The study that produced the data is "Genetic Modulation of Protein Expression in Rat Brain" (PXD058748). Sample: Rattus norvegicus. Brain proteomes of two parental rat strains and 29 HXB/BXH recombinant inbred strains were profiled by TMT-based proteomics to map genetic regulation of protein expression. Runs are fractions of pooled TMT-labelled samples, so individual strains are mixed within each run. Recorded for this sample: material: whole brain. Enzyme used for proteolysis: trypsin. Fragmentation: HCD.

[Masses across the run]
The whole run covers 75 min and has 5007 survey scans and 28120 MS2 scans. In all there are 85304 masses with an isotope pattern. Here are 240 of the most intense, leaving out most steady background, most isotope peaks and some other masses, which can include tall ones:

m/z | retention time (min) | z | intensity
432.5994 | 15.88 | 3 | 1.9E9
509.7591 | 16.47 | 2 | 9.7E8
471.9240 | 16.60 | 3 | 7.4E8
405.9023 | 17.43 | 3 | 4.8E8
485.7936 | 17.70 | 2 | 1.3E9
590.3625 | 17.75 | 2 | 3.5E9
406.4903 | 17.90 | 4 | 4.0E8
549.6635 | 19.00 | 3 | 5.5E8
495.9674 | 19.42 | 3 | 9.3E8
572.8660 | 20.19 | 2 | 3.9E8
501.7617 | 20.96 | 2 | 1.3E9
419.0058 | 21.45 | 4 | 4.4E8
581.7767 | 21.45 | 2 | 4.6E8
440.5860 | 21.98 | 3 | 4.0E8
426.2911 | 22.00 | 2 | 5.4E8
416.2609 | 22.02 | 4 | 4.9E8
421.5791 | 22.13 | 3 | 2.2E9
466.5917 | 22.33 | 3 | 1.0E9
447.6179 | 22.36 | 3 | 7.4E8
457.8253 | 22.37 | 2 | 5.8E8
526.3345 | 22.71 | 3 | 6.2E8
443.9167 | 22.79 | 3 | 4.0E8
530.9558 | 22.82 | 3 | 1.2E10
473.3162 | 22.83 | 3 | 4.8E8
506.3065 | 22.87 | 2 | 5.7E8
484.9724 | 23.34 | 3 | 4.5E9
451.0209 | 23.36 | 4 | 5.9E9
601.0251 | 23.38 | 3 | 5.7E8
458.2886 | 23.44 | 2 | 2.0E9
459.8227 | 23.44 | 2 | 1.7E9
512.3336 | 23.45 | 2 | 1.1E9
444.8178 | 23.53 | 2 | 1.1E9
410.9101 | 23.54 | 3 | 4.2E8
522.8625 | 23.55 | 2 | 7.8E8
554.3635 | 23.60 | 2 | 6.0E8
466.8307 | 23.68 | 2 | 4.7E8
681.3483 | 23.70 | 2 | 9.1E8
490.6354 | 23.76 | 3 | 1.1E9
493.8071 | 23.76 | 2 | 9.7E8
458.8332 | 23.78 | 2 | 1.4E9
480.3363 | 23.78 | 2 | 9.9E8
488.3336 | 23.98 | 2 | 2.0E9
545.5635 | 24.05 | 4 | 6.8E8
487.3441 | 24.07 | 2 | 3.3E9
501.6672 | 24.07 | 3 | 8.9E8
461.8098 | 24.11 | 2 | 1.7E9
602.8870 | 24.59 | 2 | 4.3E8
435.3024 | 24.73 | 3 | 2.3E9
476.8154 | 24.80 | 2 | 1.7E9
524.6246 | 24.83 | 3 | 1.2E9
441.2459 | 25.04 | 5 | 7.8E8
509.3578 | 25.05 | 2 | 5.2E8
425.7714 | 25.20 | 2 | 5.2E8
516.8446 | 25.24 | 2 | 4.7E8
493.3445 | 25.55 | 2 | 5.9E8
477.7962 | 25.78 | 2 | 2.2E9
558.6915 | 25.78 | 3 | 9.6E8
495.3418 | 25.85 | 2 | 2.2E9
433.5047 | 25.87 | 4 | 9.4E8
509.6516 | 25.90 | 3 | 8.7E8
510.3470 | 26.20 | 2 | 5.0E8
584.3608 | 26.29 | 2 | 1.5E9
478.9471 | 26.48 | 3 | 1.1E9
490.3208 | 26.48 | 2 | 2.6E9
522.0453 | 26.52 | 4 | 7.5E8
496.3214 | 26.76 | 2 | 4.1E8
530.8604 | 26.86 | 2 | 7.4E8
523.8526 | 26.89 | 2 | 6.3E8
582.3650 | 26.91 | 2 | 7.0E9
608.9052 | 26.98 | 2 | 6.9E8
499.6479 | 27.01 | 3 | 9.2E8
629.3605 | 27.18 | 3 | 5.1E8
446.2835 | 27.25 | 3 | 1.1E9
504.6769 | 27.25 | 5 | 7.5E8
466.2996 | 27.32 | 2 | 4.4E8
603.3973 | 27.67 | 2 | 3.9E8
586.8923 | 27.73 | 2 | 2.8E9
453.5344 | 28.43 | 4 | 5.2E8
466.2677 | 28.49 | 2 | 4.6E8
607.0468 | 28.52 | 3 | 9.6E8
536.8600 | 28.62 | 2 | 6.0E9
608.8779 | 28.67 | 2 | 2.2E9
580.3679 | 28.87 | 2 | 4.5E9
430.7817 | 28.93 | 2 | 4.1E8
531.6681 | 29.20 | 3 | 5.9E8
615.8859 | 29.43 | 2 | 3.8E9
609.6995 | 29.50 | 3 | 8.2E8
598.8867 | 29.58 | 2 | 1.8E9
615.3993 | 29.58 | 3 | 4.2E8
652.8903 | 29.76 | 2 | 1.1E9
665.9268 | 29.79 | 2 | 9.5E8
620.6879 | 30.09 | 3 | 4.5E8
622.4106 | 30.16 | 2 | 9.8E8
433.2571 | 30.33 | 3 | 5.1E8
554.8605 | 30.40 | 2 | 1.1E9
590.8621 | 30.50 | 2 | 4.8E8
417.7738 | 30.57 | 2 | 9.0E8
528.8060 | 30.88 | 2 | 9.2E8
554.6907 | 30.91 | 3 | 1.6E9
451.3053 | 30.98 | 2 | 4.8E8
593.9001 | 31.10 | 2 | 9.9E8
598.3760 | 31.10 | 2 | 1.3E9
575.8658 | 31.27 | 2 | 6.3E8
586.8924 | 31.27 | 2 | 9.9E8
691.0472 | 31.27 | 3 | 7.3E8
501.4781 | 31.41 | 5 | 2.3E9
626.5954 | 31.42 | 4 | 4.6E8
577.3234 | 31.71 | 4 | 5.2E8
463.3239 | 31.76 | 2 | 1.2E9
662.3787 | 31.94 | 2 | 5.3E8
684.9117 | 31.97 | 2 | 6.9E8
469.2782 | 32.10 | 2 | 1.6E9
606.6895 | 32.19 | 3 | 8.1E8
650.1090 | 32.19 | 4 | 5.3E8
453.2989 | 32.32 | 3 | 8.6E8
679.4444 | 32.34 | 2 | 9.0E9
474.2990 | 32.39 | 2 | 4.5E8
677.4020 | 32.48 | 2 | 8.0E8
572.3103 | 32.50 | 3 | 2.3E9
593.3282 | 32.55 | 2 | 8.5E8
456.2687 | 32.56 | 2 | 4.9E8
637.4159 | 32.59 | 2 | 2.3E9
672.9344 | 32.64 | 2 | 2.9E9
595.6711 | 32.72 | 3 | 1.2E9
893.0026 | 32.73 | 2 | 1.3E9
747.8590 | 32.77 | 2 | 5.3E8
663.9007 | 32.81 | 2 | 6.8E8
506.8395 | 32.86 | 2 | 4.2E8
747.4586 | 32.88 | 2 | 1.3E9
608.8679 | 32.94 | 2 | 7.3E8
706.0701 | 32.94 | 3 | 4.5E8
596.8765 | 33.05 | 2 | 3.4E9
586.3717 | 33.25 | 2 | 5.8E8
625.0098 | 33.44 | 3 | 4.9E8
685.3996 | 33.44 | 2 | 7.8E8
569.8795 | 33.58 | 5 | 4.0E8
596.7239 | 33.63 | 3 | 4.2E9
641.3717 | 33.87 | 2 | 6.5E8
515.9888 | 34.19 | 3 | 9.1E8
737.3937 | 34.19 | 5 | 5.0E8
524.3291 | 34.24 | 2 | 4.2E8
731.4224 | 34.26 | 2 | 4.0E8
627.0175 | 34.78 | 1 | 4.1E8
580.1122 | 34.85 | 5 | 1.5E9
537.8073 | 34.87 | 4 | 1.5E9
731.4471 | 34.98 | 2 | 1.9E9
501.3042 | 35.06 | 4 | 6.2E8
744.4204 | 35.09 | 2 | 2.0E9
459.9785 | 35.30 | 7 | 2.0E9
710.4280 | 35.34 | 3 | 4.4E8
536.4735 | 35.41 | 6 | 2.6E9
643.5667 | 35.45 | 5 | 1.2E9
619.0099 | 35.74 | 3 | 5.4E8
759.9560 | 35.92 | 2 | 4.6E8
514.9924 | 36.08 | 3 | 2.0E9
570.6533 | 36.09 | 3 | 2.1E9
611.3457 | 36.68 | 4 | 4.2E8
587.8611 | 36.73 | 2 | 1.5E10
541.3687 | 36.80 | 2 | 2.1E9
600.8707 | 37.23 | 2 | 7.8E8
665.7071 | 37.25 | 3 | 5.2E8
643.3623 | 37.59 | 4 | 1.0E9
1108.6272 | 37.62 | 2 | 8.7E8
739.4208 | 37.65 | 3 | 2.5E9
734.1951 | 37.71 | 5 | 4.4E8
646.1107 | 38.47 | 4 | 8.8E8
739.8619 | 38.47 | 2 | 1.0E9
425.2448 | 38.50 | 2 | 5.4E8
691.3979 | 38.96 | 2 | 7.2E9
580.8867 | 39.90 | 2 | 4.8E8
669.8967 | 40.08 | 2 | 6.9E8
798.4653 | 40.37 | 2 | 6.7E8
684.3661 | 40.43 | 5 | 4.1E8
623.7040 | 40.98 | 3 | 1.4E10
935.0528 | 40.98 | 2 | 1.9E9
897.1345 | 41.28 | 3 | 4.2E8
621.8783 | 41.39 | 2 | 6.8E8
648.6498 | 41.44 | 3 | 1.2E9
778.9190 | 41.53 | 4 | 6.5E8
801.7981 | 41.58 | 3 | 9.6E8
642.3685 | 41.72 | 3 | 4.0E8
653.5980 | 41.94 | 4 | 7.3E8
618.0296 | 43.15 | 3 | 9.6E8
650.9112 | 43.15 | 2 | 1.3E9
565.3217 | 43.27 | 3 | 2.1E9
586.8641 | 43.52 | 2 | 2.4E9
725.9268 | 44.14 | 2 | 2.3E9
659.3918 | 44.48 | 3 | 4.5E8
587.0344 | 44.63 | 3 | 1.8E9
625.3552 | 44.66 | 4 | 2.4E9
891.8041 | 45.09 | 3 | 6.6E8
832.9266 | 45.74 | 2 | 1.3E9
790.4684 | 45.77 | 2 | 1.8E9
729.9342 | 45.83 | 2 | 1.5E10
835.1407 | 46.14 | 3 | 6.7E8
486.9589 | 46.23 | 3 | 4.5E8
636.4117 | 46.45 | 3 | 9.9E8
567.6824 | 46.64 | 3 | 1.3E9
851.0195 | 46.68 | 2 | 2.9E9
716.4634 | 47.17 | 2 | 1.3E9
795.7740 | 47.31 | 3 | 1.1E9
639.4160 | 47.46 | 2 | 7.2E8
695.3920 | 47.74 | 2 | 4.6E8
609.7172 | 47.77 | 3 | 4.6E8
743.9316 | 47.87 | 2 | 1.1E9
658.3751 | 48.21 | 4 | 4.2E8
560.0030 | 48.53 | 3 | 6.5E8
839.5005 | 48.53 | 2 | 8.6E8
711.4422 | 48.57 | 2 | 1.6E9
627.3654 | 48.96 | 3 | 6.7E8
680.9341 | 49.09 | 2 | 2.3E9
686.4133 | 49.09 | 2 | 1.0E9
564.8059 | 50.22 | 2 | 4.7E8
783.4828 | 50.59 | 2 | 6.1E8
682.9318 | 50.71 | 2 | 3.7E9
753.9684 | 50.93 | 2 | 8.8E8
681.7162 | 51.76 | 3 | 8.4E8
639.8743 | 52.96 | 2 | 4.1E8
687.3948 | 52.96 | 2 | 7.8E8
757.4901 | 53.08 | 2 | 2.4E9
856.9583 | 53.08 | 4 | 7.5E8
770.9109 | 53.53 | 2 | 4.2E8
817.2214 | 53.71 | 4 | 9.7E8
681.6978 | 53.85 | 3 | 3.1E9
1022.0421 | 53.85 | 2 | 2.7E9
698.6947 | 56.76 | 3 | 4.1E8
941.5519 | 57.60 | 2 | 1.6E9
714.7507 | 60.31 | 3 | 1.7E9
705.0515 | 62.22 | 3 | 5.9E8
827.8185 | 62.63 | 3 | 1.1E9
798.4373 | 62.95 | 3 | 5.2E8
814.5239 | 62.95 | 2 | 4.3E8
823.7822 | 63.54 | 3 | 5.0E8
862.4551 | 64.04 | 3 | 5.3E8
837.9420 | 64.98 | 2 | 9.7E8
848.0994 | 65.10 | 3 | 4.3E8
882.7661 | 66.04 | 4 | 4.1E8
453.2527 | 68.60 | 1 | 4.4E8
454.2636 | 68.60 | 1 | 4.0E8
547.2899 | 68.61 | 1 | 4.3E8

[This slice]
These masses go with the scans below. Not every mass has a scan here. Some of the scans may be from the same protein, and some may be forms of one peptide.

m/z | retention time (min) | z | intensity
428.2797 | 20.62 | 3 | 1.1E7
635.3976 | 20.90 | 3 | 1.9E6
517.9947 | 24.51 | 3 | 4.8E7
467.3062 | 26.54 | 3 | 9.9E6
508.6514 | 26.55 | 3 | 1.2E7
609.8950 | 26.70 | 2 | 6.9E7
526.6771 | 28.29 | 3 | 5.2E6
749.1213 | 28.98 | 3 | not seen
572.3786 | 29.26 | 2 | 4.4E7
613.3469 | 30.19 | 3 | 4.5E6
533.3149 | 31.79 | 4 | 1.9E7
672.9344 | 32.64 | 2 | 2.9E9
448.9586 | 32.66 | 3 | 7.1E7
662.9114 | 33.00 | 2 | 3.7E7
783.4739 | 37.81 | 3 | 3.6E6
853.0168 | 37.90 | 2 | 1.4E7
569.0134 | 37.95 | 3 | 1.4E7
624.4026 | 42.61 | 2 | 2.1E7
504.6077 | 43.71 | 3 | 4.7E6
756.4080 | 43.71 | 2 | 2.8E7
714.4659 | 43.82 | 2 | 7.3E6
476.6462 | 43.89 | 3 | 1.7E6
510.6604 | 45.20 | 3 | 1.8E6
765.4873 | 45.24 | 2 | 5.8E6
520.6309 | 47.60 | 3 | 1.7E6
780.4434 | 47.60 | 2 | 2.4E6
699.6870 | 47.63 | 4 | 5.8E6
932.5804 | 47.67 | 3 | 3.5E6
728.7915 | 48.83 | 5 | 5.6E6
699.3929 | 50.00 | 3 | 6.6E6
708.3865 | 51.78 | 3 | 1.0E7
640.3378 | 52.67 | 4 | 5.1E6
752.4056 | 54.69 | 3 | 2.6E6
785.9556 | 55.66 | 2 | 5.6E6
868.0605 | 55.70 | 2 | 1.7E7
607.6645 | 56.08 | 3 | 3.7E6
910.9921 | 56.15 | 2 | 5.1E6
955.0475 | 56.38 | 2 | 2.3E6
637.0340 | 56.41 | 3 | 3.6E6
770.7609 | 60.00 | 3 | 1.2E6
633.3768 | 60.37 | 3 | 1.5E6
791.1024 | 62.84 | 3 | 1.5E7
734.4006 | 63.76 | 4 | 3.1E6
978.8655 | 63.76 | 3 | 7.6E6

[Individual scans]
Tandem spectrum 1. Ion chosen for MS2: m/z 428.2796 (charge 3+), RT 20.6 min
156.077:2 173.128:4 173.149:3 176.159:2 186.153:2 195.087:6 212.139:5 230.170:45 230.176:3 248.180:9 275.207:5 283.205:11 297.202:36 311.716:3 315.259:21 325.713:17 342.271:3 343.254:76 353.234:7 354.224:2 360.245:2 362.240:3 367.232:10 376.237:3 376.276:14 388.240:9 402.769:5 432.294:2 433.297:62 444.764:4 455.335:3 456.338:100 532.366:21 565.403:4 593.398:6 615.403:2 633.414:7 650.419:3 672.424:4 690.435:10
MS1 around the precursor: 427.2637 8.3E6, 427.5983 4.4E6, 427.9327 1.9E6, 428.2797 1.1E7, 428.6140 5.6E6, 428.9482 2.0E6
Proposed peptide: (+229.16)-LIHGTVGK(+229.16) (confidence 0.99)
Protein: Hepatic and glial cell adhesion molecule (Hepacam, A0A8I6B3X3)
Peak identities: 195.09: internal HG, 230.17: cleaved tag, 297.20: b3++, 315.26: a1, 325.71: b4++, 343.25: b1, 367.23: b5-H2O++, 376.24: b5++, 376.28: y1, 433.30: y2, 456.34: b2, 532.37: y3, 565.40: a3, 593.40: b3, 615.40: y4-H2O, 633.41: y4, 650.42: b4, 672.42: y5-H2O, 690.44: y5

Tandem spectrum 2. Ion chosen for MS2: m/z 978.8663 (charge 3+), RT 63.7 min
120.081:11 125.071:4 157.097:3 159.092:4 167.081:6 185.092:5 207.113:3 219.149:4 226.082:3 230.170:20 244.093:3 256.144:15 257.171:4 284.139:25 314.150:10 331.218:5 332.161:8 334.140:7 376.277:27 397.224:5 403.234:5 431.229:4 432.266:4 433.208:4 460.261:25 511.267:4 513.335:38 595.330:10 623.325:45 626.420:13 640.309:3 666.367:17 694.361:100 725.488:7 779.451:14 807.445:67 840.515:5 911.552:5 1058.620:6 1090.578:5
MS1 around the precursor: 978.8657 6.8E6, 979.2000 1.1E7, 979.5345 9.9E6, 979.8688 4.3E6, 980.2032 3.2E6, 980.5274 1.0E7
Proposed peptide: (+229.16)-TEYAIPWLNEPSFVFADVIHK(+229.16) (confidence 0.99)
Protein: Semaphorin-4D (Sema4d, A0A8I6G5Q1)
Peak identities: 120.08: immonium F, 157.10: internal PS-CO, 159.09: immonium W, 167.08: internal PS-H2O, 185.09: internal PS, 226.08: internal NE-H2O, 230.17: cleaved tag, 244.09: internal NE, 256.14: internal PW-CO, 257.17: y2++, 284.14: internal PW, 314.15: internal PSF-H2O, 331.22: b1, 332.16: internal PSF, 334.14: internal FAD, 376.28: y1, 397.22: internal IPW, 431.23: internal PSFV, 432.27: a2, 433.21: internal VFAD, 460.26: b2, 511.27: internal PWLN, 513.34: y2, 595.33: a3, 623.33: b3, 626.42: y3, 640.31: internal PWLNE, 666.37: a4, 694.36: b4, 725.49: y4, 779.45: a5, 807.45: b5, 840.52: y5, 911.55: y6, 1058.62: y7, 1090.58: b7

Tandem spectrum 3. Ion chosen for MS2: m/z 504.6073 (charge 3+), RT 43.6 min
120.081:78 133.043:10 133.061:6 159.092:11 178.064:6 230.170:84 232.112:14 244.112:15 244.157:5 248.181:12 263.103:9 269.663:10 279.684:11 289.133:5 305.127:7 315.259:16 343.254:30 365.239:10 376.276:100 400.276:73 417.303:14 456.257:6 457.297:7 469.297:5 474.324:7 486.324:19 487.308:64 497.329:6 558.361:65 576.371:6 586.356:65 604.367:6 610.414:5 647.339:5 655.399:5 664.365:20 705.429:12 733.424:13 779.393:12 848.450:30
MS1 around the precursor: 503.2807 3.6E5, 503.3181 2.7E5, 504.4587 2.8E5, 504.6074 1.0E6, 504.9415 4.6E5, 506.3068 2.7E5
Proposed peptide: (+229.16)-LGWFDC(+57.02)QK(+229.16) (confidence 0.99)
Protein: Exportin 7 (Xpo7, F1LQM9)
Peak identities: 120.08: immonium F, 133.04: immonium C(cam), 159.09: immonium W, 230.17: cleaved tag, 244.16: y2-NH3++, 263.10: internal FD, 315.26: a1, 343.25: b1, 376.28: y1, 400.28: b2, 486.32: y2-H2O, 487.31: y2-NH3, 558.36: a3, 586.36: b3, 647.34: y3-NH3, 664.37: y3, 705.43: a4, 733.42: b4, 779.39: y4, 848.45: b5

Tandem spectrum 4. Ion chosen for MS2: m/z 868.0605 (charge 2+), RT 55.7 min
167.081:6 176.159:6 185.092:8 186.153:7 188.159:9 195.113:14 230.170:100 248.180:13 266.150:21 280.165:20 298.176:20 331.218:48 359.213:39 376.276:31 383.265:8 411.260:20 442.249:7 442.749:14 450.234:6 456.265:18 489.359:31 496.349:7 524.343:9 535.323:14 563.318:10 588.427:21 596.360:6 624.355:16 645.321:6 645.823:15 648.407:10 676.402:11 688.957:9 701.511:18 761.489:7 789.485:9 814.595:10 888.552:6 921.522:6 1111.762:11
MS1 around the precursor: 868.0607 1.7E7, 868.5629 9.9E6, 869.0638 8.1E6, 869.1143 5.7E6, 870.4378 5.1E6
Proposed peptide: (+229.16)-EPPAPSLLLVLK(+229.16) (confidence 0.99)
Protein: Inositol hexakisphosphate and diphosphoinositol-pentakisphosphate kinase 1 (Ppip5k1, P0C644)
Peak identities: 230.17: cleaved tag, 266.15: internal PPA, 280.17: internal PSL-H2O, 298.18: internal PSL, 331.22: a1, 359.21: b1, 376.28: y1, 411.26: internal PSLL, 450.23: internal PPAPS, 456.27: b2, 489.36: y2, 524.34: internal PSLLL, 563.32: internal PPAPSL, 588.43: y3, 596.36: a4, 624.36: b4, 688.96: y11++, 701.51: y4, 814.60: y5, 921.52: b7, 1111.76: y8

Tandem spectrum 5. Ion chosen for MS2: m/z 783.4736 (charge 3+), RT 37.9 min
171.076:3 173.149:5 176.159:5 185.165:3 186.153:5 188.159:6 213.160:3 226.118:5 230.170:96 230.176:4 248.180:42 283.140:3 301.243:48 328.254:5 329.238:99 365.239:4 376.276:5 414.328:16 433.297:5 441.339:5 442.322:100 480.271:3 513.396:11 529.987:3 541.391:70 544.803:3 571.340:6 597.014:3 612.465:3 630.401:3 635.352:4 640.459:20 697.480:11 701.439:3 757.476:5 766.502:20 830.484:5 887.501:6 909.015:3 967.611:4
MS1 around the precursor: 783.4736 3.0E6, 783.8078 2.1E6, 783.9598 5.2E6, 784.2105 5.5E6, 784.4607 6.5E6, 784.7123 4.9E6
Proposed peptide: (+229.16)-VLSTAEGPQLRPLGPAVGK(+229.16) (confidence 0.99)
Protein: KN motif and ankyrin repeat domain-containing protein 2 (Kank2, D3ZD05)
Peak identities: 226.12: internal PQ, 230.17: cleaved tag, 283.14: internal GPQ, 301.24: a1, 329.24: b1, 376.28: y1, 414.33: a2, 433.30: y2, 442.32: b2, 630.40: b4, 701.44: b5, 757.48: y6, 830.48: b6, 887.50: b7, 967.61: y8

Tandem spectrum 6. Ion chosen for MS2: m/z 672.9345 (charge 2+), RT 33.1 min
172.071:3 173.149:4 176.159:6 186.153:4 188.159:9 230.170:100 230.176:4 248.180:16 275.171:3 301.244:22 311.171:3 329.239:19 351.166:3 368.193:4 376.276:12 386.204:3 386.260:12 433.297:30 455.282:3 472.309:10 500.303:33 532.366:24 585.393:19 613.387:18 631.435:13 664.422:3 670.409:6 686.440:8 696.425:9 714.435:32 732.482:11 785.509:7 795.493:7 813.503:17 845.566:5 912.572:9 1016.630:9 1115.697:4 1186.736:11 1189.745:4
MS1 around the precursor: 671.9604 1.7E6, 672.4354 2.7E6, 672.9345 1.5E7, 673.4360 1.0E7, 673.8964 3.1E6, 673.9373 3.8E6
Proposed peptide: (+229.16)-VGNLTVVGK(+229.16) (confidence 0.99)
Protein: Aspartate aminotransferase, cytoplasmic (Got1, P13221)
Peak identities: 172.07: internal GN, 230.17: cleaved tag, 301.24: a1, 329.24: b1, 376.28: y1, 386.20: internal GNLT, 386.26: b2, 433.30: y2, 472.31: a3, 500.30: b3, 532.37: y3, 585.39: a4, 613.39: b4, 631.44: y4, 664.42: precursor-NH3++, 686.44: a5, 696.43: b5-H2O, 714.44: b5, 732.48: y5, 785.51: a6, 795.49: b6-H2O, 813.50: b6, 845.57: y6, 912.57: b7, 1016.63: y8

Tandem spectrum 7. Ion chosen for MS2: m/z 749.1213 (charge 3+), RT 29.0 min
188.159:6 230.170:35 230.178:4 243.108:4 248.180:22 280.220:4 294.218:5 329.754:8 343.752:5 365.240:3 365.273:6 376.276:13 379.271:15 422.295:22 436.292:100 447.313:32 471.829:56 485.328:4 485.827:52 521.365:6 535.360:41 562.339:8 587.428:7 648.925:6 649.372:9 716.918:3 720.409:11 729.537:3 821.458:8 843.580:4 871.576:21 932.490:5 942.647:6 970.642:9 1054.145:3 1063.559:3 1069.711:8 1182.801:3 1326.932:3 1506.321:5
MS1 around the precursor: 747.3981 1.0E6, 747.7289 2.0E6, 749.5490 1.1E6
Proposed peptide: (+229.16)-K(+229.16)VANVVINQTASDAK(+229.16) (confidence 0.99)
Protein: B-TFIID TATA-box binding protein associated factor 1 (Btaf1, F1LW16)
Peak identities: 230.17: cleaved tag, 243.11: internal NQ, 294.22: b1++, 343.75: b2++, 376.28: y1, 379.27: b3++, 436.29: b4++, 447.31: y2, 485.83: b5++, 535.36: b6++, 562.34: y3, 587.43: b1, 648.93: b8++, 649.37: y4, 720.41: y5, 729.54: a3, 821.46: y6, 843.58: a4, 871.58: b4, 932.49: y7-NH3, 942.65: a5, 970.64: b5, 1063.56: y8, 1069.71: b6, 1182.80: b7

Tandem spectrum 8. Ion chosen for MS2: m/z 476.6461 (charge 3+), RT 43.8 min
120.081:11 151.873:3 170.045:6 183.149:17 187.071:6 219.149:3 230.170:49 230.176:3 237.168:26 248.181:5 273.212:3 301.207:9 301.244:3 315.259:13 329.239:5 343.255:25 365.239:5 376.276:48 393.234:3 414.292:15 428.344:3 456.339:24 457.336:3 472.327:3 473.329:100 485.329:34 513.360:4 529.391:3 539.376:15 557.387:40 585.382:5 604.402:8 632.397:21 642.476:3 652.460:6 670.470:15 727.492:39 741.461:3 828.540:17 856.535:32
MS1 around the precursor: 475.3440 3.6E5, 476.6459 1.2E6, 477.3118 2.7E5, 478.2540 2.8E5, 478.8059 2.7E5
Proposed peptide: (+229.16)-ILTLGEVPK(+229.16) (confidence 0.99)
Protein: Exportin 7 (Xpo7, F1LQM9)
Peak identities: 187.07: internal GE, 230.17: cleaved tag, 237.17: y2++, 315.26: a1, 343.26: b1, 376.28: y1, 428.34: a2, 456.34: b2, 473.33: y2, 529.39: a3, 539.38: b3-H2O, 557.39: b3, 642.48: a4, 652.46: b4-H2O, 670.47: b4, 727.49: b5, 828.54: a6, 856.54: b6

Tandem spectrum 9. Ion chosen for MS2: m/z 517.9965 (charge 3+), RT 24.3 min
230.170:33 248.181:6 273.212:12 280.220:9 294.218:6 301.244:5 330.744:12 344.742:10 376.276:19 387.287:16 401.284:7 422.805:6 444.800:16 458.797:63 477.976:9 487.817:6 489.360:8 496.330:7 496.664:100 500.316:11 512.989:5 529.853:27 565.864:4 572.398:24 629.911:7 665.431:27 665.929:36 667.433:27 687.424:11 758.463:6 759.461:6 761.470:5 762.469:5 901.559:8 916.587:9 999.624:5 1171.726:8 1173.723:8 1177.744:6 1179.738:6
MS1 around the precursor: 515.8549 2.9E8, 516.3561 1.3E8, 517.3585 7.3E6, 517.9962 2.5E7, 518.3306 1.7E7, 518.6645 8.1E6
Proposed peptide: (+229.16)-K(+229.16)TLDM(+15.99)IK(+229.16) (confidence 0.99)
Protein: Endoplasmin (Hsp90b1, Q66HD0)
Peak identities: 230.17: cleaved tag, 294.22: b1++, 344.74: b2++, 376.28: y1, 401.28: b3++, 458.80: b4++, 489.36: y2, 496.66: precursor-CH4SO+++, 572.40: y3-CH4SO, 687.42: y4-CH4SO, 901.56: y6-CH4SO, 916.59: b4, 999.62: b5-CH4SO

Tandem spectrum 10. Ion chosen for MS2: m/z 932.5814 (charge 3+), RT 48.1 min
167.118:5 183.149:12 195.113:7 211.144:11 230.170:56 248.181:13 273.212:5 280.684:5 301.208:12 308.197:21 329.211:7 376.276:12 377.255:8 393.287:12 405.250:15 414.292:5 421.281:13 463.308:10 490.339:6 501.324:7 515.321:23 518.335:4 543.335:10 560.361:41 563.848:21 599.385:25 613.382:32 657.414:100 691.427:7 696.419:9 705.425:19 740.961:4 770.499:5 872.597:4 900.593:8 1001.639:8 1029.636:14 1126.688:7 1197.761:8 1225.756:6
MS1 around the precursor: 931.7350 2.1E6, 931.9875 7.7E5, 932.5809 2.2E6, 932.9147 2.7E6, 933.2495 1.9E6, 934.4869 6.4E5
Proposed peptide: (+229.16)-ALEK(+229.16)EPVPSVLPPPLIPPSK(+229.16) (confidence 0.99)
Protein: Epidermal growth factor receptor substrate 15-like 1 (Eps15l1, A0A8I6A726)
Peak identities: 167.12: internal PP-CO, 183.15: internal LP-CO, 195.11: internal PP, 211.14: internal LP, 230.17: cleaved tag, 273.21: a1, 280.68: y3++, 301.21: b1, 308.20: internal LPP, 329.21: y4++, 376.28: y1, 405.25: internal LPPP, 414.29: b2, 421.28: internal PPLI, 463.31: y2, 515.32: b5++, 518.34: internal PPPLI, 543.34: b3, 560.36: y3, 563.85: b6++, 613.38: b7++, 657.41: y4, 696.42: b9-H2O++, 705.43: b9++, 770.50: y5, 872.60: a4, 900.59: b4, 1001.64: a5, 1029.64: b5, 1126.69: b6, 1197.76: a7, 1225.76: b7

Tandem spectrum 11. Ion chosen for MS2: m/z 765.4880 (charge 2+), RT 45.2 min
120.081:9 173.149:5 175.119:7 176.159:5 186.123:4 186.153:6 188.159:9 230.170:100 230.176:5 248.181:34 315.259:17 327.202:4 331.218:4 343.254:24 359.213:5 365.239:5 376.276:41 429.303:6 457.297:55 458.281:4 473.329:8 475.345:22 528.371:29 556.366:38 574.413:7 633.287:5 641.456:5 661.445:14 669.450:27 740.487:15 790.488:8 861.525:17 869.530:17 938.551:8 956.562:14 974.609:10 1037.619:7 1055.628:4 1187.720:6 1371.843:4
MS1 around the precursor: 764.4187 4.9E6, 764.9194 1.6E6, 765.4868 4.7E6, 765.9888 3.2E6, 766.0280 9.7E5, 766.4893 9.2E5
Proposed peptide: (+229.16)-LNVIAESVVK(+229.16) (confidence 0.99)
Protein: FIG4 phosphoinositide 5-phosphatase (Fig4, A6KTC8)
Peak identities: 230.17: cleaved tag, 315.26: a1, 327.20: internal NVI, 343.25: b1, 376.28: y1, 429.30: a2, 457.30: b2, 475.35: y2, 528.37: a3, 556.37: b3, 574.41: y3, 641.46: a4, 661.45: y4, 669.45: b4, 740.49: b5, 790.49: y5, 861.53: y6, 869.53: b6, 938.55: b7-H2O, 956.56: b7, 974.61: y7, 1037.62: b8-H2O, 1055.63: b8, 1187.72: y9

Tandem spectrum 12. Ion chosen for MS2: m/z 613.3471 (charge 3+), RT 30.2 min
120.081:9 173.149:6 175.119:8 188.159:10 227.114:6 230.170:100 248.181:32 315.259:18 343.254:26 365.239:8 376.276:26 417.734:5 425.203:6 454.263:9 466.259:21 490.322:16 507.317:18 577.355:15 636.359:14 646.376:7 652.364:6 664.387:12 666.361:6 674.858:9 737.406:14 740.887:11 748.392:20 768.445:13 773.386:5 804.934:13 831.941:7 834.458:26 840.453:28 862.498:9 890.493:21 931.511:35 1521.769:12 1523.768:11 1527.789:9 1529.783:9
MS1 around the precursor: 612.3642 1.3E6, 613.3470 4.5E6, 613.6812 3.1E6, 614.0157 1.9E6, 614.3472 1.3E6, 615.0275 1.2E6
Proposed peptide: (+229.16)-LFSSSRPPTEMK(+229.16) (confidence 0.99)
Protein: Inositol hexakisphosphate and diphosphoinositol-pentakisphosphate kinase 1 (Ppip5k1, P0C644)
Peak identities: 120.08: immonium F, 230.17: cleaved tag, 315.26: a1, 343.25: b1, 376.28: y1, 417.73: y5++, 425.20: internal PPTE, 454.26: b6++, 466.26: y6++, 490.32: b2, 507.32: y2, 577.36: b3, 636.36: y3, 646.38: b4-H2O, 664.39: b4, 666.36: b10++, 674.86: y10++, 737.41: y4, 748.39: y11++, 834.46: y5, 890.49: b6-NH3, 931.51: y6

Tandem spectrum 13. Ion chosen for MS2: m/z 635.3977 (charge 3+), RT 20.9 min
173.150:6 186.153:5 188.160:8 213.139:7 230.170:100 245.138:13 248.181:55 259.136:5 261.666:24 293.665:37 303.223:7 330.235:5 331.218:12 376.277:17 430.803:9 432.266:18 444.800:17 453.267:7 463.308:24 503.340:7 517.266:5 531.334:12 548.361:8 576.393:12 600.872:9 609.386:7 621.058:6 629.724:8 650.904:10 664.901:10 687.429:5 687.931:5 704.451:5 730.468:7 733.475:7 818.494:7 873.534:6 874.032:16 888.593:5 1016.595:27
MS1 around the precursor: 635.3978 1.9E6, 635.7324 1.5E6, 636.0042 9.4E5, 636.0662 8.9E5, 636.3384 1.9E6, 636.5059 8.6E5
Proposed peptide: (+229.16)-TTVK(+229.16)PTNQLSK(+229.16) (confidence 0.99)
Protein: Nephrocystin 4 (Nphp4, G3V9Y6)
Peak identities: 230.17: cleaved tag, 303.22: a1, 331.22: b1, 376.28: y1, 432.27: b2, 444.80: b4++, 463.31: y2, 503.34: a3, 531.33: b3, 576.39: y3, 600.87: b7++, 629.72: precursor-NH3+++, 664.90: b8++, 687.43: y8++, 687.93: y8++ iso1, 704.45: y4, 818.49: y5, 888.59: b4, 1016.60: y7

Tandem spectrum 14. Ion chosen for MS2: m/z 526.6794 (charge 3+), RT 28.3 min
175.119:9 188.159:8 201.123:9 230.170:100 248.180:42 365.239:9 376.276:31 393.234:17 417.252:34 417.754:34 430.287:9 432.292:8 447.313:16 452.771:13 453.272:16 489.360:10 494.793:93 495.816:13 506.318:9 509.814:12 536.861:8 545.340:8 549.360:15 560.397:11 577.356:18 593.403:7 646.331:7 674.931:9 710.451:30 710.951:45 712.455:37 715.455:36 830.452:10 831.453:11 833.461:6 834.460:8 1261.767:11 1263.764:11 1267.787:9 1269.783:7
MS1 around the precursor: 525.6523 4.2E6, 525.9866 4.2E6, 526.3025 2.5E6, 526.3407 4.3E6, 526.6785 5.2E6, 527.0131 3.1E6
Proposed peptide: (+229.16)-YIK(+229.16)PELK(+229.16) (confidence 0.80)
Protein: Ankrd49 protein (Ankrd49, B1WC29), if the peptide is right
Peak identities: 230.17: cleaved tag, 365.24: a1, 376.28: y1, 393.23: b1, 432.29: b3++, 489.36: y2, 506.32: b2, 536.86: y5++, 545.34: b5++, 593.40: y6++, 715.46: y4

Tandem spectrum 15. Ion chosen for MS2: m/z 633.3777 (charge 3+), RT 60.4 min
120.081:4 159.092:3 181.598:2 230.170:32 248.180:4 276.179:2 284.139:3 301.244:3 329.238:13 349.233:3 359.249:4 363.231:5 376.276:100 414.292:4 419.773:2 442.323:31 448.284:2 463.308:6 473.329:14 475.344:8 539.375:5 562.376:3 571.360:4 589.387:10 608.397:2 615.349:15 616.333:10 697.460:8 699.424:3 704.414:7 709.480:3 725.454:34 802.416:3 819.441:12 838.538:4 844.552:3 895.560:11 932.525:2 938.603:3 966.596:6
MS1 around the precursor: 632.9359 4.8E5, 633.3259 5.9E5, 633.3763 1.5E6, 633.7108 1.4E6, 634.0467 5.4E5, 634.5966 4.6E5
Proposed peptide: (+229.16)-VLPWLGAIDDNVK(+229.16) (confidence 0.99)
Protein: B-TFIID TATA-box binding protein associated factor 1 (Btaf1, F1LW16)
Peak identities: 159.09: immonium W, 230.17: cleaved tag, 284.14: internal PW, 301.24: a1, 329.24: b1, 359.25: y1-NH3, 376.28: y1, 442.32: b2, 475.34: y2, 539.38: b3, 589.39: y3, 697.46: a4, 704.41: y4, 725.45: b4, 802.42: y5-NH3, 819.44: y5, 838.54: b5, 895.56: b6, 932.53: y6, 938.60: a7, 966.60: b7

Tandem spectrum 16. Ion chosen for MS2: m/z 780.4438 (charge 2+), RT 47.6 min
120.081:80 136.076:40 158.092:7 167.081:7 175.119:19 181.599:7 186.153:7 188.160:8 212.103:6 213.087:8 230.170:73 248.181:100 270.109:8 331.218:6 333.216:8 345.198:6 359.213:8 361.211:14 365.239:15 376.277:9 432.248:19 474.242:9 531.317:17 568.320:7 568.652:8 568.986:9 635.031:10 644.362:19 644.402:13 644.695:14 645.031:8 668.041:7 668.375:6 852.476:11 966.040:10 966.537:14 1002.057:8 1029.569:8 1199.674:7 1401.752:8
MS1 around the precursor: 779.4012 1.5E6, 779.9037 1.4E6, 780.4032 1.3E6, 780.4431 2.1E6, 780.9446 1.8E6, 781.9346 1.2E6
Proposed peptide: (+229.16)-MAVILSLEQGNR (confidence 0.99)
Protein: TP53-binding protein 1 (Tp53bp1, F1M842)
Peak identities: 158.09: y1-NH3, 175.12: y1, 230.17: cleaved tag, 333.22: a1, 361.21: b1, 432.25: b2, 474.24: y4, 531.32: b3, 644.40: b4, 1029.57: y9, 1199.67: y11

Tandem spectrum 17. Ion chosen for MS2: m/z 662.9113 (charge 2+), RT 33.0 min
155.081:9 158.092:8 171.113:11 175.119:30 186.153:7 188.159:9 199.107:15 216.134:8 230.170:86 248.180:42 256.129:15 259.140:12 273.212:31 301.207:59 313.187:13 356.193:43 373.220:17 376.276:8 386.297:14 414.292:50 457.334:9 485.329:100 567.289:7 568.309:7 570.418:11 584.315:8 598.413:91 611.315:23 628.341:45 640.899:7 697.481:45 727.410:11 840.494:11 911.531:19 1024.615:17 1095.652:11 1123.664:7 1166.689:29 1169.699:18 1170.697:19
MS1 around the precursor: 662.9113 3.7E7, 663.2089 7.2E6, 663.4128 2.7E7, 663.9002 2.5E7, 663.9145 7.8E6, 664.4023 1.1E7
Proposed peptide: (+229.16)-ALALVPGTPTR (confidence 0.99)
Protein: Microtubule-associated protein 1A (Map1a, P34926)
Peak identities: 155.08: internal PG, 158.09: y1-NH3, 171.11: internal TP-CO, 175.12: y1, 199.11: internal TP, 230.17: cleaved tag, 256.13: internal PGT, 259.14: y2-NH3, 273.21: a1, 301.21: b1, 356.19: y3-NH3, 373.22: y3, 386.30: a2, 414.29: b2, 457.33: a3, 485.33: b3, 570.42: a4, 598.41: b4, 611.32: y6-NH3, 628.34: y6, 697.48: b5, 727.41: y7, 840.49: y8, 911.53: y9, 1024.62: y10

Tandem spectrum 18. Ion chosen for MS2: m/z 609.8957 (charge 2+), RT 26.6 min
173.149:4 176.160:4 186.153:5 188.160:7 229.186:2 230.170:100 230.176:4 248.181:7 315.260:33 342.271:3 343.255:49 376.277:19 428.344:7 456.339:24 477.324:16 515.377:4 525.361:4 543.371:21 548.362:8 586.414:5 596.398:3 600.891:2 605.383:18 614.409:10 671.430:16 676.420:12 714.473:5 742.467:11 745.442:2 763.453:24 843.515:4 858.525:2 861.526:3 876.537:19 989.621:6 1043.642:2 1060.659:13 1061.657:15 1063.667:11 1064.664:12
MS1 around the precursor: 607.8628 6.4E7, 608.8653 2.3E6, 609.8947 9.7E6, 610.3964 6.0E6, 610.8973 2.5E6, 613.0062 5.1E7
Proposed peptide: (+229.16)-LLSAGATK(+229.16) (confidence 0.99)
Protein: Ribose-phosphate pyrophosphokinase 2 (Prps2, P09330)
Peak identities: 230.17: cleaved tag, 315.26: a1, 343.26: b1, 376.28: y1, 428.34: a2, 456.34: b2, 477.32: y2, 515.38: a3, 525.36: b3-H2O, 543.37: b3, 548.36: y3, 586.41: a4, 596.40: b4-H2O, 600.89: precursor-H2O++, 605.38: y4, 614.41: b4, 671.43: b5, 676.42: y5, 714.47: a6, 742.47: b6, 745.44: y6-H2O, 763.45: y6, 843.52: b7, 858.53: y7-H2O, 876.54: y7

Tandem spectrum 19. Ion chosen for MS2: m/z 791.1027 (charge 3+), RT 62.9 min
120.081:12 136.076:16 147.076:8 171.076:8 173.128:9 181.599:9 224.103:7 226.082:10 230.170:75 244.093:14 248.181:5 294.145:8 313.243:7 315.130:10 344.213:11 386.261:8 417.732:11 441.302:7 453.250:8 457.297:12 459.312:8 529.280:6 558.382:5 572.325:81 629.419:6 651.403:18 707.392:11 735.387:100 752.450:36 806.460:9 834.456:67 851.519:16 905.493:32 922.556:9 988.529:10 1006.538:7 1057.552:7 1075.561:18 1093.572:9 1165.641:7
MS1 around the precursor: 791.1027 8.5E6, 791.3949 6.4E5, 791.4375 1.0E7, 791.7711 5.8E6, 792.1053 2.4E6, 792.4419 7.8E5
Proposed peptide: (+229.16)-NLDYVATSINEAVTK(+229.16)FQ (confidence 0.99)
Protein: Aspartate aminotransferase, cytoplasmic (Got1, P13221)
Peak identities: 120.08: immonium F, 136.08: immonium Y, 147.08: y1, 226.08: internal NE-H2O, 230.17: cleaved tag, 244.09: internal NE, 294.15: y2, 315.13: internal NEA, 344.21: b1, 441.30: internal TK(+229.16)-H2O, 457.30: b2, 459.31: internal TK(+229.16), 558.38: internal VTK(+229.16), 572.33: b3, 629.42: internal AVTK(+229.16), 651.40: y3, 707.39: a4, 735.39: b4, 752.45: y4, 806.46: a5, 834.46: b5, 851.52: y5, 905.49: b6, 922.56: y6, 988.53: b7-H2O, 1006.54: b7, 1075.56: b8-H2O, 1093.57: b8, 1165.64: y8

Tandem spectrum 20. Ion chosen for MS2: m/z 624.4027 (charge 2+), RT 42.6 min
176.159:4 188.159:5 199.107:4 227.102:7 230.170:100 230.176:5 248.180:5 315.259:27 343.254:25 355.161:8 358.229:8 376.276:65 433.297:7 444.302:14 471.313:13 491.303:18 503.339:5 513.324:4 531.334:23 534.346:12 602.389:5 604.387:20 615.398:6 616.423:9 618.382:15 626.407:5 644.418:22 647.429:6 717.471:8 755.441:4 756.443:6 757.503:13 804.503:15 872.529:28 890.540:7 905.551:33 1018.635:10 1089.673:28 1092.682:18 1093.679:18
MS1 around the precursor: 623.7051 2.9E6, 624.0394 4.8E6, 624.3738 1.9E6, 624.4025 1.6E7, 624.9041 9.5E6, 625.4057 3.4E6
Proposed peptide: (+229.16)-ITSLLDK(+229.16) (confidence 0.99)
Protein: Kalirin (Kalrn, P97924)
Peak identities: 230.17: cleaved tag, 315.26: a1, 343.25: b1, 376.28: y1, 444.30: b2, 491.30: y2, 503.34: a3, 513.32: b3-H2O, 531.33: b3, 604.39: y3, 615.40: precursor-H2O++, 616.42: a4, 626.41: b4-H2O, 644.42: b4, 717.47: y4, 757.50: b5, 804.50: y5, 872.53: b6, 905.55: y6
Further peaks fit a co-eluting peptide: (+229.16)-QLFHPEQLITGK(+229.16), 3+, precursor 623.70. Ions: 433.30: y2, 471.31: b2, 534.35: y3, 618.38: b3, 647.43: y4, 755.44: b4

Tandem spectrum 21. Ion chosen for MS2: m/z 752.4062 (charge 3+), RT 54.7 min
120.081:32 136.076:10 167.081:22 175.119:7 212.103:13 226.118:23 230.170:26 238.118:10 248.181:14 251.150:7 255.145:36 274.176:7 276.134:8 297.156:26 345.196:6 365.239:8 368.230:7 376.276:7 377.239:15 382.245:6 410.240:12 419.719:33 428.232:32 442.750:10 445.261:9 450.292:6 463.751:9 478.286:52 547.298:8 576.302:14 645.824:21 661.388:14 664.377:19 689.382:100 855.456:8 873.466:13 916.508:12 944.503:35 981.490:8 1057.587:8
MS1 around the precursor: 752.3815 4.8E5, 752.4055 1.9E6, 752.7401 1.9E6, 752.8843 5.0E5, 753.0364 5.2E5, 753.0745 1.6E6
Proposed peptide: (+229.16)-FTPNPSAIFQTSAPQALHV (confidence 0.99)
Protein: MAP6 domain containing 1 (Map6d1, A0ABK0L8G5)
Peak identities: 120.08: immonium F, 212.10: internal PN, 226.12: internal PQ, 230.17: cleaved tag, 251.15: internal LH, 255.15: y2, 276.13: internal FQ, 297.16: internal APQ, 368.23: y3, 377.24: b1, 410.24: internal PQAL, 450.29: a2, 478.29: b2, 547.30: internal PQALH, 661.39: a4, 664.38: y6, 689.38: b4, 855.46: b6-H2O, 873.47: b6, 916.51: a7, 944.50: b7, 1057.59: b8

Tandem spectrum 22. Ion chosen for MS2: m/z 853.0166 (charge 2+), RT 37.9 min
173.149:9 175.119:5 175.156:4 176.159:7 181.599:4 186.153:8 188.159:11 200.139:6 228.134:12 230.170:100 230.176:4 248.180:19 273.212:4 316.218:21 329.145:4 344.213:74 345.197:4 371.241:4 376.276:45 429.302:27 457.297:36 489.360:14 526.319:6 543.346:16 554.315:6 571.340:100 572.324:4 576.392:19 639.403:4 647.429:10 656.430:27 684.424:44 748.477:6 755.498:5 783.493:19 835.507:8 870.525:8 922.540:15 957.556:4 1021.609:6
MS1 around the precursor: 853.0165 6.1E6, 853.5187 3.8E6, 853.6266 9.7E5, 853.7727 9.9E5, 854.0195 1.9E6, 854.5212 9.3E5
Proposed peptide: (+229.16)-NLNLVSSTASIK(+229.16) (confidence 0.99)
Protein: Rho GTPase-activating protein 35 (Arhgap35, P81128)
Peak identities: 200.14: internal LN-CO, 228.13: internal LN, 230.17: cleaved tag, 316.22: a1, 344.21: b1, 376.28: y1, 429.30: a2, 457.30: b2, 489.36: y2, 543.35: a3, 554.32: b3-NH3, 571.34: b3, 576.39: y3, 647.43: y4, 656.43: a4, 684.42: b4, 748.48: y5, 755.50: a5, 783.49: b5, 835.51: y6, 870.53: b6, 922.54: y7, 957.56: b7, 1021.61: y8

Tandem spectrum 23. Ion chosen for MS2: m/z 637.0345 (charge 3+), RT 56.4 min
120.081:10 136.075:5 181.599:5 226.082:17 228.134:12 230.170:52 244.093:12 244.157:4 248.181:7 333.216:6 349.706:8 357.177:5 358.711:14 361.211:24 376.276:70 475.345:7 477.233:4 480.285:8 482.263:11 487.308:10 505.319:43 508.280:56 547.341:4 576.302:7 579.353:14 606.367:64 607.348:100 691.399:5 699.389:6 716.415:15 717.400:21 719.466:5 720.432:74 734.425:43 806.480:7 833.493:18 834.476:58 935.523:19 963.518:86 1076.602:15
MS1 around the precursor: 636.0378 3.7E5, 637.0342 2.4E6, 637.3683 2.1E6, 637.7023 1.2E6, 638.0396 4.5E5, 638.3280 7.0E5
Proposed peptide: (+229.16)-MFVLNELVQTEK(+229.16) (confidence 0.99)
Protein: Kalirin (Kalrn, P97924)
Peak identities: 120.08: immonium F, 226.08: internal NE-H2O, 228.13: internal LN, 230.17: cleaved tag, 244.09: internal NE, 244.16: y2-H2O++, 333.22: a1, 357.18: internal LNE, 358.71: y4-H2O++, 361.21: b1, 376.28: y1, 480.29: a2, 487.31: y2-H2O, 505.32: y2, 508.28: b2, 579.35: a3, 606.37: y3, 607.35: b3, 716.42: y4-H2O, 717.40: y4-NH3, 720.43: b4, 734.43: y4, 806.48: a5, 833.49: y5, 834.48: b5, 935.52: a6, 963.52: b6, 1076.60: b7

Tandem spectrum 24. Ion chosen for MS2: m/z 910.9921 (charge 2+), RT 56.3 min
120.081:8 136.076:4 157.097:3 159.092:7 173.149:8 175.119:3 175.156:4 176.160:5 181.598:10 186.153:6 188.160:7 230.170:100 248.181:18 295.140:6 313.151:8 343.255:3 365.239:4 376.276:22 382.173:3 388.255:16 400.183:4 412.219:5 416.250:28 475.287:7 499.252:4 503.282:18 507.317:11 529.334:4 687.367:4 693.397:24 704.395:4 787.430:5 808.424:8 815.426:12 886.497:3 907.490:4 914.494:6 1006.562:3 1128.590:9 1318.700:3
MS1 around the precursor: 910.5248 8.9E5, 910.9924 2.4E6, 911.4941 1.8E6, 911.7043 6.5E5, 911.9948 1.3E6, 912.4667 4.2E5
Proposed peptide: (+229.16)-WSPSQVVDWMK(+229.16) (confidence 0.99)
Protein: Connector enhancer of kinase suppressor of ras 2 (Cnksr2, Q9Z1T4)
Peak identities: 159.09: immonium W, 230.17: cleaved tag, 295.14: internal PSQ-H2O, 313.15: internal PSQ, 376.28: y1, 388.26: a1, 400.18: internal SPSQ, 412.22: internal PSQV, 416.25: b1, 475.29: a2, 503.28: b2, 507.32: y2, 687.37: b4, 693.40: y3, 787.43: a5, 808.42: y4, 815.43: b5, 886.50: a6, 907.49: y5, 914.49: b6, 1006.56: y6, 1128.59: b8, 1318.70: y9

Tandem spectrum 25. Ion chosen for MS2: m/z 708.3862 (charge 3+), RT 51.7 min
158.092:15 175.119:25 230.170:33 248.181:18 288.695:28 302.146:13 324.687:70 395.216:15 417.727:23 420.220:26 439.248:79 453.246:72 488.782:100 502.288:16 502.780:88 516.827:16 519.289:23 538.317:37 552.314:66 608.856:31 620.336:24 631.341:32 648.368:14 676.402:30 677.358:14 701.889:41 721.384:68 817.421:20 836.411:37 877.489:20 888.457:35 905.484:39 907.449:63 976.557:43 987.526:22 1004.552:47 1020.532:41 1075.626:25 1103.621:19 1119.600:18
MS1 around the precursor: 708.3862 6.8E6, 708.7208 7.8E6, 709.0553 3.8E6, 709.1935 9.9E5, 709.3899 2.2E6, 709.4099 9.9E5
Proposed peptide: (+229.16)-FRDWAVVLADTTVTSGR (confidence 0.99)
Protein: SPRY domain-containing protein 4 (Spryd4, Q4FZT8)
Peak identities: 158.09: y1-NH3, 175.12: y1, 230.17: cleaved tag, 302.15: y3-NH3, 324.69: b3++, 417.73: b4++, 420.22: y4, 453.25: b5++, 502.78: b6++, 519.29: y5, 552.31: b7++, 608.86: b8++, 620.34: y6, 631.34: b3-NH3, 648.37: b3, 701.89: b10++, 721.38: y7, 817.42: b4-NH3, 836.41: y8, 877.49: a5, 888.46: b5-NH3, 905.48: b5, 907.45: y9, 976.56: a6, 987.53: b6-NH3, 1004.55: b6, 1020.53: y10, 1075.63: a7, 1103.62: b7, 1119.60: y11

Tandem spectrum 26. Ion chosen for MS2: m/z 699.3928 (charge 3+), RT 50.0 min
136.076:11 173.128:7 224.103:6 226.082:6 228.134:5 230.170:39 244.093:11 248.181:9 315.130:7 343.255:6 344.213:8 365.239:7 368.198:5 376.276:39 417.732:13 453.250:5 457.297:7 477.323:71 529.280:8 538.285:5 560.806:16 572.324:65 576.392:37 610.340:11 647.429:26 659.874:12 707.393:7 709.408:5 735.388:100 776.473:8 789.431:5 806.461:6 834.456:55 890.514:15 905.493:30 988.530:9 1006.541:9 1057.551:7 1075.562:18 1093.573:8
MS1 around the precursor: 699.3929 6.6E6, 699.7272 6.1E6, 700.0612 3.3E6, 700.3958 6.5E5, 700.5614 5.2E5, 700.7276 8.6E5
Compared with scan 19, this peptide measures about 275.13 Da lighter. Shared peaks include that scan's b1, b2, b3, b4, b5, b6, b7 and b8. Moved by the same mass: that scan's y3 to 376.28 (y1 here), y4 to 477.32 (y2 here), y5 to 576.39 (y3 here), y6 to 647.43 (y4 here), y8 to 890.51 (y6 here).
Proposed peptide: (+229.16)-NLDYVATSINEAVTK(+229.16) (confidence 0.99)
Protein: Aspartate aminotransferase, cytoplasmic (Got1, P13221)
Peak identities: 136.08: immonium Y, 226.08: internal NE-H2O, 228.13: internal IN, 230.17: cleaved tag, 244.09: internal NE, 315.13: internal NEA, 344.21: b1, 376.28: y1, 457.30: b2, 477.32: y2, 572.32: b3, 576.39: y3, 647.43: y4, 707.39: a4, 735.39: b4, 776.47: y5, 806.46: a5, 834.46: b5, 890.51: y6, 905.49: b6, 988.53: b7-H2O, 1006.54: b7, 1075.56: b8-H2O, 1093.57: b8

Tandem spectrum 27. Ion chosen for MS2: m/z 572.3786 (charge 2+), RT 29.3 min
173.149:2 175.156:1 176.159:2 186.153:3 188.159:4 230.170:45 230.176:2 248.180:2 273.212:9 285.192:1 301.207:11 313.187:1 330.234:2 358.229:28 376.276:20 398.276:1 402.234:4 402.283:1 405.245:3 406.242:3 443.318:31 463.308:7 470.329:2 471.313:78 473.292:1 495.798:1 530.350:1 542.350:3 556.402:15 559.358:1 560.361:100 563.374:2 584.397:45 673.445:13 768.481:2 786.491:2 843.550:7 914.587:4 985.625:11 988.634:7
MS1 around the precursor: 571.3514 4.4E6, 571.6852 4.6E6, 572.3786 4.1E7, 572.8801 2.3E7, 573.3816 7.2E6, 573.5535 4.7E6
Proposed peptide: (+229.16)-AGLIPSK(+229.16) (confidence 0.99)
Protein: MAGUK p55 subfamily member 7 (Mpp7, Q5U2Y3) (or a close relative)
Peak identities: 230.17: cleaved tag, 273.21: a1, 301.21: b1, 330.23: a2, 358.23: b2, 376.28: y1, 443.32: a3, 463.31: y2, 471.31: b3, 542.35: y3-H2O, 556.40: a4, 560.36: y3, 563.37: precursor-H2O++, 584.40: b4, 673.45: y4, 768.48: b6, 843.55: y6

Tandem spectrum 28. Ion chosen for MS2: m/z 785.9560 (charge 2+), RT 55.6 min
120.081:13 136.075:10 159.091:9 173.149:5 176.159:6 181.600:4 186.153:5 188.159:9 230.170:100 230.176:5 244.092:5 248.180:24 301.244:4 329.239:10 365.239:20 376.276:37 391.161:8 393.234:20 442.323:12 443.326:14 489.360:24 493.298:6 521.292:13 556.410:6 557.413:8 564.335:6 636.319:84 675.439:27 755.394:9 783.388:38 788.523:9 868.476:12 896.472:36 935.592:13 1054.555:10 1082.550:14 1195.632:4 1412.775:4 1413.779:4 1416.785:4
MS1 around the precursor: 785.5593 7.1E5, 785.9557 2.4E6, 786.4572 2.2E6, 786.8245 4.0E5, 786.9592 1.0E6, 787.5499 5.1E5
Proposed peptide: (+229.16)-YQDFLWLK(+229.16) (confidence 0.99)
Protein: Sorting nexin 7 (Snx7, F7EXP7)
Peak identities: 120.08: immonium F, 136.08: immonium Y, 159.09: immonium W, 230.17: cleaved tag, 244.09: internal QD, 365.24: a1, 376.28: y1, 391.16: internal QDF, 393.23: b1, 489.36: y2, 493.30: a2, 521.29: b2, 636.32: b3, 675.44: y3, 755.39: a4, 783.39: b4, 788.52: y4, 868.48: a5, 896.47: b5, 935.59: y5, 1054.56: a6, 1082.55: b6, 1195.63: b7

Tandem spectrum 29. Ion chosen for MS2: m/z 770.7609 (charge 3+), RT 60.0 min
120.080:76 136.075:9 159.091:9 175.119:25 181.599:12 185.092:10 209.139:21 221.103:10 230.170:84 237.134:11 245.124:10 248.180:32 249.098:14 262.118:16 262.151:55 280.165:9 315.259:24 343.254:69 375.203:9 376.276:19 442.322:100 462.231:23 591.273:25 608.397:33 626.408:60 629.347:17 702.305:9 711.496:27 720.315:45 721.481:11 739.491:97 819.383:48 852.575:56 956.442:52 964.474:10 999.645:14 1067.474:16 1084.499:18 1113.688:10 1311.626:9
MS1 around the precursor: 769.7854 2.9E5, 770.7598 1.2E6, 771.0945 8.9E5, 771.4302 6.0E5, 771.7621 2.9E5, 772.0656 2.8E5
Proposed peptide: (+229.16)-IVPSLLFNLQHVEEAESR (confidence 0.99)
Protein: EFR3 homolog B (Efr3b, A0A8I5ZM57)
Peak identities: 120.08: immonium F, 175.12: y1, 185.09: internal PS, 209.14: internal HV-CO, 230.17: cleaved tag, 237.13: internal HV, 245.12: y2-NH3, 262.12: internal FN, 262.15: y2, 315.26: a1, 343.25: b1, 375.20: internal LFN, 442.32: b2, 462.23: y4, 591.27: y5, 608.40: b4-H2O, 626.41: b4, 702.31: y6-H2O, 711.50: a5, 720.32: y6, 721.48: b5-H2O, 739.49: b5, 819.38: y7, 852.58: b6, 956.44: y8, 999.65: b7, 1067.47: y9-NH3, 1084.50: y9, 1113.69: b8, 1311.63: y11

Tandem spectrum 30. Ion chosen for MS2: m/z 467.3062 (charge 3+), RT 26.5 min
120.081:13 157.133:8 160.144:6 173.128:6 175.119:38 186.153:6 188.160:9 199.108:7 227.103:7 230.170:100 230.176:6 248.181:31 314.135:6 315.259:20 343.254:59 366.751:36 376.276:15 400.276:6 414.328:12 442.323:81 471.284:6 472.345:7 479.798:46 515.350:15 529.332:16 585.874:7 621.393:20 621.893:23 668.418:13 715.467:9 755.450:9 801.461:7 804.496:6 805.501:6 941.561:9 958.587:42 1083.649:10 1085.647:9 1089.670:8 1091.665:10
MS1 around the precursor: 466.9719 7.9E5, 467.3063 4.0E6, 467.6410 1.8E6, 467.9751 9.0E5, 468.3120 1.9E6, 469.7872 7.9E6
Proposed peptide: (+229.16)-LVPESLK(+229.16)R (confidence 0.99)
Protein: Spartin (Spart, E9PT90)
Peak identities: 175.12: y1, 199.11: internal PE-CO, 227.10: internal PE, 230.17: cleaved tag, 314.14: internal PES, 315.26: a1, 343.25: b1, 366.75: y4++, 414.33: a2, 442.32: b2, 471.28: y6-NH3++, 479.80: y6++, 515.35: y2-NH3, 529.33: y7++, 668.42: b4, 715.47: y4-NH3, 755.45: b5, 941.56: y6-NH3, 958.59: y6

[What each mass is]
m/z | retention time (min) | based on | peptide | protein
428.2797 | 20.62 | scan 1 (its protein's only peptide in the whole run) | (+229.16)-LIHGTVGK(+229.16) | Hepacam (rests on one peptide)
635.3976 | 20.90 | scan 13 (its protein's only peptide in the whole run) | (+229.16)-TTVK(+229.16)PTNQLSK(+229.16) | Nphp4 (rests on one peptide)
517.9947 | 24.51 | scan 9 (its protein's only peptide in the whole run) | (+229.16)-K(+229.16)TLDM(+15.99)IK(+229.16) | Hsp90b1 (rests on one peptide)
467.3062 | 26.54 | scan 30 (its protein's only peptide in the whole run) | (+229.16)-LVPESLK(+229.16)R | Spart (rests on one peptide)
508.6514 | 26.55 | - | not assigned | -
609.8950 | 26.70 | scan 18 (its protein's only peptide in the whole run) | (+229.16)-LLSAGATK(+229.16) | Prps2 (rests on one peptide)
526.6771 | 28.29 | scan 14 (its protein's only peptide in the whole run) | (+229.16)-YIK(+229.16)PELK(+229.16) (uncertain) | Ankrd49, if the peptide is right (rests on one peptide)
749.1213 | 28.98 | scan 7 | (+229.16)-K(+229.16)VANVVINQTASDAK(+229.16) | Btaf1
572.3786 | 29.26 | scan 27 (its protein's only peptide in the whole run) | (+229.16)-AGLIPSK(+229.16) | Mpp7 (or a close relative) (rests on one peptide)
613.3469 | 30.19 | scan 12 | (+229.16)-LFSSSRPPTEMK(+229.16) | Ppip5k1
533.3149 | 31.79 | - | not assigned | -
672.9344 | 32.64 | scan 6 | (+229.16)-VGNLTVVGK(+229.16) | Got1
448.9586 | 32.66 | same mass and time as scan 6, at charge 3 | (+229.16)-VGNLTVVGK(+229.16) | Got1
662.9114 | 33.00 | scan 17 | (+229.16)-ALALVPGTPTR | Map1a
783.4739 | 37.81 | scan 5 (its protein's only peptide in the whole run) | (+229.16)-VLSTAEGPQLRPLGPAVGK(+229.16) | Kank2 (rests on one peptide)
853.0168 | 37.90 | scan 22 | (+229.16)-NLNLVSSTASIK(+229.16) | Arhgap35
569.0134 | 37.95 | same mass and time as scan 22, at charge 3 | (+229.16)-NLNLVSSTASIK(+229.16) | Arhgap35
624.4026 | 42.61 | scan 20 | (+229.16)-ITSLLDK(+229.16) | Kalrn
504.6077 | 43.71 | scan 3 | (+229.16)-LGWFDC(+57.02)QK(+229.16) | Xpo7
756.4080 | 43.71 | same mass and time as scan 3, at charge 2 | (+229.16)-LGWFDC(+57.02)QK(+229.16) | Xpo7
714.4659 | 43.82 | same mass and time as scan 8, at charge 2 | (+229.16)-ILTLGEVPK(+229.16) | Xpo7
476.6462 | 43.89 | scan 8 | (+229.16)-ILTLGEVPK(+229.16) | Xpo7
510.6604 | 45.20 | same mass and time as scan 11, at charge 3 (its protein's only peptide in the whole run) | (+229.16)-LNVIAESVVK(+229.16) | Fig4 (rests on one peptide)
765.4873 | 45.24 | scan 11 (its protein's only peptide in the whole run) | (+229.16)-LNVIAESVVK(+229.16) | Fig4 (rests on one peptide)
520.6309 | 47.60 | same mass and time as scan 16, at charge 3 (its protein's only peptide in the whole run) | (+229.16)-MAVILSLEQGNR | Tp53bp1 (rests on one peptide)
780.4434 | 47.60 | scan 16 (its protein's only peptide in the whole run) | (+229.16)-MAVILSLEQGNR | Tp53bp1 (rests on one peptide)
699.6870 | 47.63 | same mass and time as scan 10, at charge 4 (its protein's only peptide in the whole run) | (+229.16)-ALEK(+229.16)EPVPSVLPPPLIPPSK(+229.16) | Eps15l1 (rests on one peptide)
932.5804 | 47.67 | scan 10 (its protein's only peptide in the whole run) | (+229.16)-ALEK(+229.16)EPVPSVLPPPLIPPSK(+229.16) | Eps15l1 (rests on one peptide)
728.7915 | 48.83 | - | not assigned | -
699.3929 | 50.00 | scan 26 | (+229.16)-NLDYVATSINEAVTK(+229.16) | Got1
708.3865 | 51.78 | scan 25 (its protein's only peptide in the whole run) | (+229.16)-FRDWAVVLADTTVTSGR | Spryd4 (rests on one peptide)
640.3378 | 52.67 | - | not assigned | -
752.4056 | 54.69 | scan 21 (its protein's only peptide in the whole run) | (+229.16)-FTPNPSAIFQTSAPQALHV | Map6d1 (rests on one peptide)
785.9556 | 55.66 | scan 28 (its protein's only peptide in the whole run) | (+229.16)-YQDFLWLK(+229.16) | Snx7 (rests on one peptide)
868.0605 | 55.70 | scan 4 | (+229.16)-EPPAPSLLLVLK(+229.16) | Ppip5k1
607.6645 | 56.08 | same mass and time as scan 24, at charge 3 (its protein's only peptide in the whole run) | (+229.16)-WSPSQVVDWMK(+229.16) | Cnksr2 (rests on one peptide)
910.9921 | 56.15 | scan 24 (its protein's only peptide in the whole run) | (+229.16)-WSPSQVVDWMK(+229.16) | Cnksr2 (rests on one peptide)
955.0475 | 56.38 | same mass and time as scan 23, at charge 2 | (+229.16)-MFVLNELVQTEK(+229.16) | Kalrn
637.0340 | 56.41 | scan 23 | (+229.16)-MFVLNELVQTEK(+229.16) | Kalrn
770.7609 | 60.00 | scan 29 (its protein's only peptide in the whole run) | (+229.16)-IVPSLLFNLQHVEEAESR | Efr3b (rests on one peptide)
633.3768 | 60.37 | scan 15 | (+229.16)-VLPWLGAIDDNVK(+229.16) | Btaf1
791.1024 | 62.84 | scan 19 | (+229.16)-NLDYVATSINEAVTK(+229.16)FQ | Got1
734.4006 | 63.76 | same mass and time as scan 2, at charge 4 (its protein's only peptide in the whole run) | (+229.16)-TEYAIPWLNEPSFVFADVIHK(+229.16) | Sema4d (rests on one peptide)
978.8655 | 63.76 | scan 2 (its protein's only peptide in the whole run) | (+229.16)-TEYAIPWLNEPSFVFADVIHK(+229.16) | Sema4d (rests on one peptide)

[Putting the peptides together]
- Scans 3 and 8: 2 peptides of Exportin 7 (Xpo7, F1LQM9). These scans cover residues 119-126 and 814-822 of its 1088 residues.
- Scans 4 and 12: 2 peptides of Inositol hexakisphosphate and diphosphoinositol-pentakisphosphate kinase 1 (Ppip5k1, P0C644). These scans cover residues 513-524 and 1001-1012 of its 1434 residues.
- Scans 6, 19 and 26: 3 peptides of Aspartate aminotransferase, cytoplasmic (Got1, P13221). These scans cover residues 268-276 and 397-413 of its 413 residues.
- Scans 7 and 15: 2 peptides of B-TFIID TATA-box binding protein associated factor 1 (Btaf1, F1LW16). These scans cover residues 254-268 and 1155-1167 of its 1855 residues.
- Scans 20 and 23: 2 peptides of Kalirin (Kalrn, P97924). These scans cover residues 263-269 and 1903-1914 of its 2959 residues.